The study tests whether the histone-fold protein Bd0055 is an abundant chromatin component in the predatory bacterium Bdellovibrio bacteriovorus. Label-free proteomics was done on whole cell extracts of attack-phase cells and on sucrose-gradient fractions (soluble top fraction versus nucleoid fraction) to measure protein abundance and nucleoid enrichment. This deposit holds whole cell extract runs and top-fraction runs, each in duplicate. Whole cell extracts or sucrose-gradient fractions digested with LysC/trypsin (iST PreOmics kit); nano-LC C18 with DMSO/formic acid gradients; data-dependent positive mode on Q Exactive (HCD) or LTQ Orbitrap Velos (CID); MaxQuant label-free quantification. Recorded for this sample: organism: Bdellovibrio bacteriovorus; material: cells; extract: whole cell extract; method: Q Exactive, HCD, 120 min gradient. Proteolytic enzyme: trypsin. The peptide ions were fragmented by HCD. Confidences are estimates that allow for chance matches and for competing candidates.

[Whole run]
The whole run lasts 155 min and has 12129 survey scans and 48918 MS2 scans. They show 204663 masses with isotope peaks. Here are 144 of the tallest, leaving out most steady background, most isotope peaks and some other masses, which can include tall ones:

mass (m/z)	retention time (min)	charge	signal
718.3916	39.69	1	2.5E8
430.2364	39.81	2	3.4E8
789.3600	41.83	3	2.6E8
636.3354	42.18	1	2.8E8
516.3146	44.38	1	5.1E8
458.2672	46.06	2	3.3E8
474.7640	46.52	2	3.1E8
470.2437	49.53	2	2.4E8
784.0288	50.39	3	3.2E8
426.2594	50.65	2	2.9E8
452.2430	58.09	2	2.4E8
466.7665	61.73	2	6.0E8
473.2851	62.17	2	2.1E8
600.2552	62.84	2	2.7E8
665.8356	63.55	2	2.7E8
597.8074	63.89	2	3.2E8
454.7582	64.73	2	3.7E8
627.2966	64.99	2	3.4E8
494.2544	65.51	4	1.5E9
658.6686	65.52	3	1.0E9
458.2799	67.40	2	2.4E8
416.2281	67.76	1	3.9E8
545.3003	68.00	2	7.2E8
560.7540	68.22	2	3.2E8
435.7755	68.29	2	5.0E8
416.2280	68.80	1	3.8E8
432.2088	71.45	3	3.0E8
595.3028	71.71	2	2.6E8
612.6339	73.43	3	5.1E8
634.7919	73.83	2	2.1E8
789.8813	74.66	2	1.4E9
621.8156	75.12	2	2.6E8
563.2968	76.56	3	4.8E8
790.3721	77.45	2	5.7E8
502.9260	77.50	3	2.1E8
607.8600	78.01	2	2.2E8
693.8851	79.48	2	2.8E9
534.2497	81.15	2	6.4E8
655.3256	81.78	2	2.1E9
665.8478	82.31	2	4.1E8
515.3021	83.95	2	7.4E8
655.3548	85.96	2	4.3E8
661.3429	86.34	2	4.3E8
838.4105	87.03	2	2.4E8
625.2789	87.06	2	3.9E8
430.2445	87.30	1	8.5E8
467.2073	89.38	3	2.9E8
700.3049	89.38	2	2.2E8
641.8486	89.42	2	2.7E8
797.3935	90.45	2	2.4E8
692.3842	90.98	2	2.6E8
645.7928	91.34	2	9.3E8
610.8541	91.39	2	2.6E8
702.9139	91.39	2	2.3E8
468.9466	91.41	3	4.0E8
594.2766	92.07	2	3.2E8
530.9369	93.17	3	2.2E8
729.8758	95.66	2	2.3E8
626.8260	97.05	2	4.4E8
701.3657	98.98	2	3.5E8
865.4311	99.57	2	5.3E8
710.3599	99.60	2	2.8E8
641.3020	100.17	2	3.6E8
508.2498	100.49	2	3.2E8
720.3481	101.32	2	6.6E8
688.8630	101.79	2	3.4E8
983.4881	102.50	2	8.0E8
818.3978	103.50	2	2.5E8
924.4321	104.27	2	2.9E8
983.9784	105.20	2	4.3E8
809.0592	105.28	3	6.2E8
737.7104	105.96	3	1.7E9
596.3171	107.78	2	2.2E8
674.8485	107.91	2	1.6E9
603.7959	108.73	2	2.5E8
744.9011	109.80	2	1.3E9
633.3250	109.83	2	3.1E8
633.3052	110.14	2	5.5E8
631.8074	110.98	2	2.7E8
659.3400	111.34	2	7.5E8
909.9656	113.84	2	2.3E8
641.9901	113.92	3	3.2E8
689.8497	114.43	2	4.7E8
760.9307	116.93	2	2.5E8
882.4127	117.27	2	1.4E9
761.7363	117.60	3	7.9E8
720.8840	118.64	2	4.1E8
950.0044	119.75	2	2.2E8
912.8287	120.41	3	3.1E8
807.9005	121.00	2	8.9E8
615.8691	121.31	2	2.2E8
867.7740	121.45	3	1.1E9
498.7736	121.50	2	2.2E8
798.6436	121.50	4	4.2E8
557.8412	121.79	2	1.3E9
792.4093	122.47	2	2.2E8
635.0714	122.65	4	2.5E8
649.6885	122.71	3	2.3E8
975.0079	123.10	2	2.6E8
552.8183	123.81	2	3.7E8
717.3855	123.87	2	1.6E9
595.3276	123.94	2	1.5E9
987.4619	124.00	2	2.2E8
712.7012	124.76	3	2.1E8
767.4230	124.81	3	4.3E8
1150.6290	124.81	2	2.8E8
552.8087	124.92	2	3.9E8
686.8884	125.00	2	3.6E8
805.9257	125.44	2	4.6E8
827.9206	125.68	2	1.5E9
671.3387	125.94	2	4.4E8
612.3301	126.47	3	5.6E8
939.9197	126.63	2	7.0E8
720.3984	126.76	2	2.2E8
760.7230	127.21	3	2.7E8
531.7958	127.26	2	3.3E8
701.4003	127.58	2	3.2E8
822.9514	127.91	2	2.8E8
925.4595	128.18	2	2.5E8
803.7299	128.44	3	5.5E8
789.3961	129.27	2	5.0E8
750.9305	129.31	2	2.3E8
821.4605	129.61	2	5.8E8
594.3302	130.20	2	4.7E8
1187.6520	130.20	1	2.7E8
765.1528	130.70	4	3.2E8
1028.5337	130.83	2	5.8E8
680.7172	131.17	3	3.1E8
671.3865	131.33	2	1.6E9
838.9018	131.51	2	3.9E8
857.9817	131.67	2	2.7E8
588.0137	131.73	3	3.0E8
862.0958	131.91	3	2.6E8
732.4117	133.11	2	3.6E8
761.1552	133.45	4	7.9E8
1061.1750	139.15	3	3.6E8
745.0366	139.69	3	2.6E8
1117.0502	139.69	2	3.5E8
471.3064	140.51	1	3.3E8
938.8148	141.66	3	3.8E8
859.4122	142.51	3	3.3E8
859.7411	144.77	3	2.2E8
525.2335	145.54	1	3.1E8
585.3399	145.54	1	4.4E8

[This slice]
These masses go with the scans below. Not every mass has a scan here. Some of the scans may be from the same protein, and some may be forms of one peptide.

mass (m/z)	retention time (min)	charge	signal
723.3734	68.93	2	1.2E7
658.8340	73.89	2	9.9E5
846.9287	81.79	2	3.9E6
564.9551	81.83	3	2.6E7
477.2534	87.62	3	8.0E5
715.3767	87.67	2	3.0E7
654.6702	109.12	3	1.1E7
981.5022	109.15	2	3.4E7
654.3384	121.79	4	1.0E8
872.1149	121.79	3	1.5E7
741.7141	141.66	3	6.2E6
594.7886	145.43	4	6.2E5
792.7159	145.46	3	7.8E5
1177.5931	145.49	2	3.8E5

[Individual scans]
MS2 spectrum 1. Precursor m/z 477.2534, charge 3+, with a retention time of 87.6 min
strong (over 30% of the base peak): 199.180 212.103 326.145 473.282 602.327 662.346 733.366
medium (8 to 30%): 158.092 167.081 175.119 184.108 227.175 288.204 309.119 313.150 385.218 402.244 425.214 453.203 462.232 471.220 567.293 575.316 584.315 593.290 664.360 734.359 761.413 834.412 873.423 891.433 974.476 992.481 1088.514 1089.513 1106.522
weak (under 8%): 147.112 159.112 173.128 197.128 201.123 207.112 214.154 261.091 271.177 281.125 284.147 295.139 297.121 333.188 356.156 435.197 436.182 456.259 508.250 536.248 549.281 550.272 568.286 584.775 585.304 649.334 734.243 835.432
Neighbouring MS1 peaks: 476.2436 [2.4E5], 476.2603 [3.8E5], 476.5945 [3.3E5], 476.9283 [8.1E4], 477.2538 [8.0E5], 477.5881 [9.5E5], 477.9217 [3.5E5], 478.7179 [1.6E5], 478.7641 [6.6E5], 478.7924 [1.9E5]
Fragment annotation:
175.119  y1 +R
288.204  y2 +L
402.244  y3 +N
473.282  y4 +A
602.327  y5 +E
733.366  y6 +M
834.412  y7 +T
891.433  y8 +G
992.481  y9 +T
1106.522  y10 +N
227.175  b2 +LI
158.092  y1-NH3
271.177  y2-NH3
385.218  y3-NH3
456.259  y4-NH3
584.315  y5-H2O
585.304  y5-NH3
873.423  y8-H2O
974.476  y9-H2O
1088.514  y10-H2O
593.290  y11-H2O^2
199.180  a2
184.108  int(PN-CO)
212.103  int(PN)
261.091  int(ME)
295.139  int(PNT-H2O)
313.150  int(PNT)
471.220  int(PNTGT)
1089.513  y10-H2O iso1
Plausible peptides:
  LIPNTGTMEANLR (confident, 99%)
Source protein: ABC transporter, substrate binding protein (appA, Q6ML31)
Looks chimeric with: QIPNNVVSLESAR/3 at m/z 476.26, with y3 333.188, y4 462.232, y5 575.316, y6 662.346, y7 761.413

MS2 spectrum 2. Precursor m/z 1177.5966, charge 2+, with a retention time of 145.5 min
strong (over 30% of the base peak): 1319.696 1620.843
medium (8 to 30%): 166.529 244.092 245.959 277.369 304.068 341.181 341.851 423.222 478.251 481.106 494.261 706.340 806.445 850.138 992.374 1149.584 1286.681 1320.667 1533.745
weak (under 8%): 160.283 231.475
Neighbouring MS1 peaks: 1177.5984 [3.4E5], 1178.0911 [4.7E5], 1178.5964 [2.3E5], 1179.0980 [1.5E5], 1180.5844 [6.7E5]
Fragment annotation:
423.222  y3 +FEK
494.261  y4 +A
806.445  y7 +QAL
1149.584  y10 +DLD
1319.696  y12 +GL
1620.843  y15 +STL
341.181  b4-H2O
244.092  int(DQ)
Plausible peptides:
  SGTIDM(ox)ISTLGLDLDQALAFEK (probable, 90%)
Source protein: ABC transporter, substrate binding protein (appA, Q6ML31)

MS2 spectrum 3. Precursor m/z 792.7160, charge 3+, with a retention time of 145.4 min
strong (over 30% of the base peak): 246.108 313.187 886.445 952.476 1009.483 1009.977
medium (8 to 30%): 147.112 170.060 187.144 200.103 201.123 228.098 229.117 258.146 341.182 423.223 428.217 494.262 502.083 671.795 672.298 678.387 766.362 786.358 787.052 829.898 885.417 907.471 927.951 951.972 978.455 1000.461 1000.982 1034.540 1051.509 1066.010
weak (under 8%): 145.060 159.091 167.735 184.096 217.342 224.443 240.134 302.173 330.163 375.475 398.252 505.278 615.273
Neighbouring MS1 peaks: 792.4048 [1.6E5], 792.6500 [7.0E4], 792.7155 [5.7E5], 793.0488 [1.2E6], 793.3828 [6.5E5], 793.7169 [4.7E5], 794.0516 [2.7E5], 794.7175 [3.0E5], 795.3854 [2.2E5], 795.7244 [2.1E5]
Fragment annotation:
147.112  y1 +K
423.223  y3 +FE
494.262  y4 +A
678.387  y6 +AL
1034.540  y9 +LDQ
829.898  y15^2
886.445  y16^2 +I
951.972  y17^2 +M
1009.483  y18^2 +D
1066.010  y19^2 +I
145.060  b2 +SG
246.108  b3 +T
258.146  y2-H2O
1000.461  y18-H2O^2
1000.982  y18-NH3^2
228.098  b3-H2O
341.182  b4-H2O
787.052  precursor-NH3^3
200.103  int(QA)
201.123  int(IS)
229.117  int(ID)
313.187  int(QAL)
330.163  int(TID)
952.476  y17^2 iso1
1009.977  y18^2 iso1
Plausible peptides:
  SGTIDMISTLGLDLDQALAFEK with a calcium ion in place of two protons (+37.947 Da) (unlocalised) (probable, 90%)
Source protein: ABC transporter, substrate binding protein (appA, Q6ML31)

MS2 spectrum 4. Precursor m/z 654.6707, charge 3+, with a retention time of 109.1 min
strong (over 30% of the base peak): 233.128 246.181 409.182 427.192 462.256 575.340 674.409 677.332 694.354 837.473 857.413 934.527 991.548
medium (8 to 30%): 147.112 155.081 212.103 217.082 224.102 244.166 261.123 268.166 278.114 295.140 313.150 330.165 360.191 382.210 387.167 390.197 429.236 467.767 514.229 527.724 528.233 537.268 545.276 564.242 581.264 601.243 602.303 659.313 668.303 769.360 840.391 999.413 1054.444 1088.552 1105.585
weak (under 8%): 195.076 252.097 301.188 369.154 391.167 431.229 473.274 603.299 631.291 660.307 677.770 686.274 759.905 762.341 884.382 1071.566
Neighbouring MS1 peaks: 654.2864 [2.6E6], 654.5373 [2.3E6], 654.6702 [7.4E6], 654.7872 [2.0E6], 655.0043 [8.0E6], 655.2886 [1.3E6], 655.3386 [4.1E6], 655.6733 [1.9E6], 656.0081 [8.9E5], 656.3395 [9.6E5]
Fragment annotation:
147.112  y1 +K
246.181  y2 +V
462.256  y4 +SE
575.340  y5 +I
674.409  y6 +V
837.473  y7 +Y
934.527  y8 +P
467.767  y8^2
991.548  y9 +G
1105.585  y10 +N
212.103  b2 +NP
313.150  b3 +T
427.192  b4 +N
581.264  b6 +PG
694.354  b7 +L
857.413  b8 +Y
1088.552  y10-NH3
759.905  y14-NH3^2
195.076  b2-NH3
295.140  b3-H2O
409.182  b4-H2O
564.242  b6-NH3
677.332  b7-NH3
840.391  b8-NH3
155.081  int(PG)
217.082  int(SE)
233.128  int(PY-CO)
261.123  int(PY)
268.166  int(PGL)
278.114  int(YN)
330.165  int(ISE)
360.191  int(PYV)
382.210  int(NPGL)
429.236  int(VISE)
431.229  int(PGLY)
473.274  int(PYVI)
Plausible peptides:
  NPTNPGLYNGPYVISEVK (likely, 70%)
  NPTNPGLYNGPYVITDVK (unlikely, 25%)
Another sequence also explains some of the peaks.
Source protein: ABC transporter, substrate binding protein (appA, Q6ML31), if the peptide is right

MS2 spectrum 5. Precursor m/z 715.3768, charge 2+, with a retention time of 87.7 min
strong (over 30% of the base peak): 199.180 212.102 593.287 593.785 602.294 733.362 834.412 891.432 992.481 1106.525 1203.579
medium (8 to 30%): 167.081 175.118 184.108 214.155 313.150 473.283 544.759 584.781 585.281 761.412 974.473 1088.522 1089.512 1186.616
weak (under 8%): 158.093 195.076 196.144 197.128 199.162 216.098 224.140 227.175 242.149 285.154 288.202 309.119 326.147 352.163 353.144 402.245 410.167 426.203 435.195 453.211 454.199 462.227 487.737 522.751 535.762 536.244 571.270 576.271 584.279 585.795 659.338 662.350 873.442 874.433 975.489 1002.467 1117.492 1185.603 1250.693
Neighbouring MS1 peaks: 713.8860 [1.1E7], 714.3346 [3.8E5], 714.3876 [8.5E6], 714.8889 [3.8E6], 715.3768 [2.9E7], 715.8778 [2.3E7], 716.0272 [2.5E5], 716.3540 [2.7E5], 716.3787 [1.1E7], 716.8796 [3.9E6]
The same neutral mass as scan 1, in a different charge state and at about the same time. Shared peaks include that scan's y2, y3, y4, y6, y7, y8, y9 and y10.
Fragment annotation:
175.118  y1 +R
288.202  y2 +L
402.245  y3 +N
473.283  y4 +A
733.362  y6 +ME
834.412  y7 +T
891.432  y8 +G
992.481  y9 +T
1106.525  y10 +N
1203.579  y11 +P
602.294  y11^2
227.175  b2 +LI
158.093  y1-NH3
974.473  y9-H2O
487.737  y9-H2O^2
1088.522  y10-H2O
544.759  y10-H2O^2
593.287  y11-H2O^2
199.180  a2
184.108  int(PN-CO)
212.102  int(PN)
216.098  int(NT)
313.150  int(PNT)
593.785  y11-H2O^2 iso1
Plausible peptides:
  LIPNTGTMEANLR (confident, 99%)
Source protein: ABC transporter, substrate binding protein (appA, Q6ML31)

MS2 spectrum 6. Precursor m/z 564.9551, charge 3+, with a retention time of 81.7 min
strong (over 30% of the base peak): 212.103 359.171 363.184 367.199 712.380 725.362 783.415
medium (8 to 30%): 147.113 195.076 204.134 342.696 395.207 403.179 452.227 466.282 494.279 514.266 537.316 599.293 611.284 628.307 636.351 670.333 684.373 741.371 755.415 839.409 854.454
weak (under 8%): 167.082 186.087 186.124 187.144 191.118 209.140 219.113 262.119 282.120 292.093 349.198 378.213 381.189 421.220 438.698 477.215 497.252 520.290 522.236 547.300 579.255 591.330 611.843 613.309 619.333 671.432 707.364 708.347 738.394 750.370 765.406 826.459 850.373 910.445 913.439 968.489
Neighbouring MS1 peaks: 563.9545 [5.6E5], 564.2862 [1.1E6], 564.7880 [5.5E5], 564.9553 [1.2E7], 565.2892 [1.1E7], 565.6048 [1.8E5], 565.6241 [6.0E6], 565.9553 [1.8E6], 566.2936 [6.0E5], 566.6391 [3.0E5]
Fragment annotation:
147.113  y1 +K
204.134  y2 +G
367.199  y3 +Y
514.266  y4 +F
628.307  y5 +N
725.362  y6 +P
363.184  y6^2
839.409  y7 +N
910.445  y8 +A
395.207  b4
494.279  b5 +V
712.380  b7 +AF
783.415  b8 +A
854.454  b9 +A
968.489  b10 +N
186.124  y2-H2O
611.284  y5-NH3
547.300  b6-H2O
765.406  b8-H2O
755.415  a8
826.459  a9
186.087  int(AN)
191.118  int(AF-CO)
212.103  int(NP)
219.113  int(AF)
262.119  int(NF)
282.120  int(GSH)
359.171  int(PNF)
381.189  int(GSHV)
522.236  int(PNFY)
579.255  int(PNFYG)
Plausible peptides:
  LGSHVAFAANPNFYGK (confident, 99%)
Source protein: ABC transporter, substrate binding protein (appA, Q6ML31)

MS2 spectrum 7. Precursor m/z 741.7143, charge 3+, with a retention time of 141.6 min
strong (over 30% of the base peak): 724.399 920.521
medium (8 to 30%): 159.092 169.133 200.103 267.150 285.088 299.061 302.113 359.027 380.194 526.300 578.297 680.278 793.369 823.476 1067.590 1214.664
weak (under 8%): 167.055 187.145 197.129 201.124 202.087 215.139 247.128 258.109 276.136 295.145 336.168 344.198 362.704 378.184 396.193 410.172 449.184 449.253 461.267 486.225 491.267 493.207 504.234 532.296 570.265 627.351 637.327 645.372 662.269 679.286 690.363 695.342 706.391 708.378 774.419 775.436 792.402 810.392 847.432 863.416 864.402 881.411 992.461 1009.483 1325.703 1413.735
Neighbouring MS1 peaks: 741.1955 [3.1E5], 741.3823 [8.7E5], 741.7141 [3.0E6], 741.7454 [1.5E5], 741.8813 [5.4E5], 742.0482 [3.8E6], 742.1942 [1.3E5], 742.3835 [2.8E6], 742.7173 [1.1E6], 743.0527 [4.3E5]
Fragment annotation:
526.300  y4
627.351  y5 +T
724.399  y6 +P
362.704  y6^2
823.476  y7 +V
920.521  y8 +P
1067.590  y9 +F
1214.664  y10 +F
1413.735  y12 +AQ
302.113  b2 +WD
449.184  b3 +F
810.392  b6 +FTL
881.411  b7 +A
1009.483  b8 +Q
706.391  y6-H2O
1325.703  y11-NH3
679.286  b5-H2O
863.416  b7-H2O
992.461  b8-NH3
169.133  int(PV-CO)
187.145  int(TL-CO)
197.129  int(PV)
200.103  int(AQ)
215.139  int(TL)
267.150  int(FF-CO)
276.136  int(QF)
295.145  int(FF)
336.168  int(PTH)
344.198  int(FPV)
378.184  int(FFT-H2O)
380.194  int(HLE)
396.193  int(FFT)
410.172  int(DFF)
449.253  int(PTHL)
491.267  int(FFPV)
578.297  int(PTHLE)
645.372  int(PVPTHL)
159.092  immonium W
Plausible peptides:
  WDFFTLAQFFPVPTHLEK (confident, 99%)
Source protein: ABC transporter, substrate binding protein (appA, Q6ML31)

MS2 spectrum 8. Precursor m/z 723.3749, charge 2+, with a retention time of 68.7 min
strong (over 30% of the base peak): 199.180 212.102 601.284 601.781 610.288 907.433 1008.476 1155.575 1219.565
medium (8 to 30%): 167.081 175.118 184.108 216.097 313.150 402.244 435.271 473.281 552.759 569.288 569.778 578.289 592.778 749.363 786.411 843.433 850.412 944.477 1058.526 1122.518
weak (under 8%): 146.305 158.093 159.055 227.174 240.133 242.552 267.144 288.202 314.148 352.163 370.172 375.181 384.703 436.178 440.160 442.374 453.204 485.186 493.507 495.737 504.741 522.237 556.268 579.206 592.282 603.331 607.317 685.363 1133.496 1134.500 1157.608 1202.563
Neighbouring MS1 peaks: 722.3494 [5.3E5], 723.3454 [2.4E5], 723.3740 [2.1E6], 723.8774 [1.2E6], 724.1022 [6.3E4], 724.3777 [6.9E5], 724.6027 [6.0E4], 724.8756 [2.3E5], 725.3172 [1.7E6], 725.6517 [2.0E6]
Against scan 5, this peptide measures about 16.00 Da heavier. Shared peaks include scan 5's b2, y1, y2, y3 and y4. Shifted by that mass: scan 5's y6 to 749.363, y7 to 850.412, y8 to 907.433, y9 to 1008.476, y10 to 1122.518.
Fragment annotation:
175.118  y1 +R
288.202  y2 +L
402.244  y3 +N
473.281  y4 +A
749.363  y6 +M(ox)E
375.181  y6^2
850.412  y7 +T
907.433  y8 +G
1008.476  y9 +T
504.741  y9^2
1122.518  y10 +N
1219.565  y11 +P
610.288  y11^2
227.174  b2 +LI
158.093  y1-NH3
685.363  y6-CH4SO
786.411  y7-CH4SO
843.433  y8-CH4SO
944.477  y9-CH4SO
495.737  y9-H2O^2
1058.526  y10-CH4SO
552.759  y10-H2O^2
1155.575  y11-CH4SO
578.289  y11-CH4SO^2
601.284  y11-H2O^2
601.781  y11-NH3^2
199.180  a2
184.108  int(PN-CO)
212.102  int(PN)
216.097  int(NT)
313.150  int(PNT)
370.172  int(PNTG)
Plausible peptides:
  LIPNTGTM(ox)EANLR (confident, 99%)
Source protein: ABC transporter, substrate binding protein (appA, Q6ML31)

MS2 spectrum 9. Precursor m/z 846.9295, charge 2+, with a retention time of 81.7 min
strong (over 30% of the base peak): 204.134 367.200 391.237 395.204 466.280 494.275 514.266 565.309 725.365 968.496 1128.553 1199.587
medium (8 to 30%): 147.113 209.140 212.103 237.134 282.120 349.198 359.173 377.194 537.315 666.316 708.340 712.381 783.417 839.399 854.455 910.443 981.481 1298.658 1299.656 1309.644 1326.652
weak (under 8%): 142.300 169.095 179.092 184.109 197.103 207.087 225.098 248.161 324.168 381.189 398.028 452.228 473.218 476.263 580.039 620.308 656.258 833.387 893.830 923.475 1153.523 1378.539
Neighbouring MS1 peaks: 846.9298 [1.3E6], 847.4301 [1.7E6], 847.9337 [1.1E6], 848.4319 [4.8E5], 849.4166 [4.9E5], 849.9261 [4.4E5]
Same neutral mass as scan 6, in a different charge state and at about the same time. Shared peaks include scan 6's b10, y1, y2, y3, y4, y6, y7 and y8.
Fragment annotation:
147.113  y1 +K
204.134  y2 +G
367.200  y3 +Y
514.266  y4 +F
725.365  y6 +PN
839.399  y7 +N
910.443  y8 +A
981.481  y9 +A
1128.553  y10 +F
1199.587  y11 +A
1298.658  y12 +V
395.204  b4
494.275  b5 +V
565.309  b6 +A
712.381  b7 +F
783.417  b8 +A
854.455  b9 +A
968.496  b10 +N
1326.652  b13 +PNF
708.340  y6-NH3
377.194  b4-H2O
476.263  b5-H2O
1309.644  b13-NH3
466.280  a5
537.315  a6
184.109  int(NP-CO)
197.103  int(SH-CO)
207.087  int(SH-H2O)
209.140  int(HV-CO)
212.103  int(NP)
225.098  int(SH)
237.134  int(HV)
282.120  int(GSH)
324.168  int(SHV)
359.173  int(PNF)
381.189  int(GSHV)
473.218  int(NPNF)
1299.656  y12 iso1
Plausible peptides:
  LGSHVAFAANPNFYGK (confident, 99%)
Source protein: ABC transporter, substrate binding protein (appA, Q6ML31)

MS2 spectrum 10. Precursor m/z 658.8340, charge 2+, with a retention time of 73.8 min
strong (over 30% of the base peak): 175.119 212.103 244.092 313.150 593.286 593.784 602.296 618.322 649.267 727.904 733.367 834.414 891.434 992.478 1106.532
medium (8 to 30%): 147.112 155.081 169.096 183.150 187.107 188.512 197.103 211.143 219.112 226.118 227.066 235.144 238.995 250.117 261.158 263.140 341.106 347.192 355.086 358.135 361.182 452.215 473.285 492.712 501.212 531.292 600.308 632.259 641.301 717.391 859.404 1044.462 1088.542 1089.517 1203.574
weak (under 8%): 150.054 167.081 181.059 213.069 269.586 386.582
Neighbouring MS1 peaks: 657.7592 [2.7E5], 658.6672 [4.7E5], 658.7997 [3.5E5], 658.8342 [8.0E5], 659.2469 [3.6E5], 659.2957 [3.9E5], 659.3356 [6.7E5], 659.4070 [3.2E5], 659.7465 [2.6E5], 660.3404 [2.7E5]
Relative to scan 1, this peptide measures about 113.08 Da lighter. Shared peaks include that scan's y1, y4, y6, y7, y8, y9 and y10.
Fragment annotation:
175.119  y1 +R
473.285  y4 +ANL
733.367  y6 +ME
834.414  y7 +T
891.434  y8 +G
992.478  y9 +T
1106.532  y10 +N
1203.574  y11 +P
602.296  y11^2
211.143  b2 +IP
1089.517  y10-NH3
593.286  y11-H2O^2
593.784  y11-NH3^2
183.150  a2
212.103  int(PN)
313.150  int(PNT)
Plausible peptides:
  IPNTGTMEANLR (confident, 99%)
Source protein: ABC transporter, substrate binding protein (appA, Q6ML31)

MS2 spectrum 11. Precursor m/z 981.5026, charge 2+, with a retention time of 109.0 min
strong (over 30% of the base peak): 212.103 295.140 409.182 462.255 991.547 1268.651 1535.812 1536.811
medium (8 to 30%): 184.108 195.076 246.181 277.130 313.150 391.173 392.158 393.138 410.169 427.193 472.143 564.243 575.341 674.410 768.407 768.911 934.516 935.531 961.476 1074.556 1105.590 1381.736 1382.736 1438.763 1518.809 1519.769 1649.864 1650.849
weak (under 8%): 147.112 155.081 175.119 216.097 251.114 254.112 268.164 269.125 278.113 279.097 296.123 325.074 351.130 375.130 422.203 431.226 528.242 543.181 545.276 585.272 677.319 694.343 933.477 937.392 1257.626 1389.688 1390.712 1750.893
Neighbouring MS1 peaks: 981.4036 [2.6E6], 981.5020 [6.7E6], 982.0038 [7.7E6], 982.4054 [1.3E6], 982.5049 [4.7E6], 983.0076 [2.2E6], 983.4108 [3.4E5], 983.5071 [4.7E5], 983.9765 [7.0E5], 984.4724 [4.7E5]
Fragment annotation:
147.112  y1 +K
246.181  y2 +V
462.255  y4 +SE
575.341  y5 +I
674.410  y6 +V
934.516  y8 +PY
991.547  y9 +G
1105.590  y10 +N
1268.651  y11 +Y
1381.736  y12 +L
1438.763  y13 +G
1535.812  y14 +P
768.407  y14^2
1649.864  y15 +N
1750.893  y16 +T
212.103  b2 +NP
313.150  b3 +T
427.193  b4 +N
694.343  b7 +PGL
195.076  b2-NH3
295.140  b3-H2O
296.123  b3-NH3
409.182  b4-H2O
410.169  b4-NH3
564.243  b6-NH3
677.319  b7-NH3
184.108  a2
155.081  int(PG)
216.097  int(TN)
268.164  int(PGL)
269.125  int(NPG)
278.113  int(YN)
431.226  int(PGLY)
768.911  y14^2 iso1
1382.736  y12 iso1
1536.811  y14 iso1
Plausible peptides:
  NPTNPGLYNGPYVISEVK (likely, 70%)
  NPTNPGLYNGPYVITDVK (unlikely, 30%)
Another sequence also explains some of the peaks.
Source protein: ABC transporter, substrate binding protein (appA, Q6ML31), if the peptide is right

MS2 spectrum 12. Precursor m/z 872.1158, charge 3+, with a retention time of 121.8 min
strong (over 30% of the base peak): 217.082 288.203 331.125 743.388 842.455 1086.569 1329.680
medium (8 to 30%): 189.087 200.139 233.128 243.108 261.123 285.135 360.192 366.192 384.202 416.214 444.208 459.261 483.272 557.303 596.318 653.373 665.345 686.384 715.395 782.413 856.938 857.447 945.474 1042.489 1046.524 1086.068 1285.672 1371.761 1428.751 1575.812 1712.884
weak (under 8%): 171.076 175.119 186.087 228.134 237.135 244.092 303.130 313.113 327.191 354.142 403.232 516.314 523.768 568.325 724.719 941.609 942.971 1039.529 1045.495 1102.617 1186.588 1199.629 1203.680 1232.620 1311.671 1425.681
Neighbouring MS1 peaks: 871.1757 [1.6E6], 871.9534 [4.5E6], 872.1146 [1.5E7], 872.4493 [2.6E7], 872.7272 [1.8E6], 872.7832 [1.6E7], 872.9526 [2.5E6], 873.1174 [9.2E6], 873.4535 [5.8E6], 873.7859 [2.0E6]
Fragment annotation:
175.119  y1 +R
288.203  y2 +L
403.232  y3 +D
516.314  y4 +I
653.373  y5 +H
327.191  y5^2
782.413  y6 +E
945.474  y7 +Y
1046.524  y8 +T
523.768  y8^2
1232.620  y10 +SV
1329.680  y11 +P
665.345  y11^2
1428.751  y12 +V
1575.812  y13 +F
1712.884  y14 +H
856.938  y14^2
1086.068  y18^2
1199.629  y20^2 +NL
217.082  b2 +SE
331.125  b3 +N
444.208  b4 +L
1039.529  b9
1186.588  b10 +F
1285.672  b11 +V
1311.671  y11-H2O
313.113  b3-H2O
189.087  a2
303.130  a3
416.214  a4
200.139  int(NL-CO)
228.134  int(NL)
233.128  int(PY-CO)
237.135  int(VH)
244.092  int(EN)
261.123  int(PY)
285.135  int(HF)
360.192  int(PYV)
384.202  int(VHF)
459.261  int(PYVV)
483.272  int(VVHF)
596.318  int(PYVVH)
743.388  int(PYVVHF)
857.447  y14^2 iso1
1086.569  y18^2 iso1
Plausible peptides:
  SENLPYVVHFVPSVTYEHIDLR (confident, 99%)
Source protein: ABC transporter, substrate binding protein (appA, Q6ML31)

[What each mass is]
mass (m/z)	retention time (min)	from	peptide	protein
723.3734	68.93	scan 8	LIPNTGTM(ox)EANLR	appA
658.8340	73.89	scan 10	IPNTGTMEANLR	appA
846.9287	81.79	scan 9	LGSHVAFAANPNFYGK	appA
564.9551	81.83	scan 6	LGSHVAFAANPNFYGK	appA
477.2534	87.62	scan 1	LIPNTGTMEANLR	appA
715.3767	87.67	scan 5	LIPNTGTMEANLR	appA
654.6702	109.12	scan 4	NPTNPGLYNGPYVISEVK (uncertain)	appA, if the peptide is right
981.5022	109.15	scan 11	NPTNPGLYNGPYVISEVK (uncertain)	appA, if the peptide is right
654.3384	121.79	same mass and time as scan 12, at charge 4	SENLPYVVHFVPSVTYEHIDLR	appA
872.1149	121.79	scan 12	SENLPYVVHFVPSVTYEHIDLR	appA
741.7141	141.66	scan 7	WDFFTLAQFFPVPTHLEK	appA
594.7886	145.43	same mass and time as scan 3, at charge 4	SGTIDMISTLGLDLDQALAFEK + a calcium ion in place of two protons (+37.947 Da) (site open)	appA
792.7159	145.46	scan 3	SGTIDMISTLGLDLDQALAFEK and a calcium ion in place of two protons (+37.947 Da), position not fixed by the fragments	appA
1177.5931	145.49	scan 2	SGTIDM(ox)ISTLGLDLDQALAFEK	appA

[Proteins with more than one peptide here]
- Scans 1, 2, 3, 5, 6, 7, 8, 9, 10 and 12: 6 peptides of ABC transporter, substrate binding protein (appA, Q6ML31). These scans cover residues 167-184, 224-239, 250-284 and 288-309 of its 564 residues. Scans 4 and 11 may belong here too.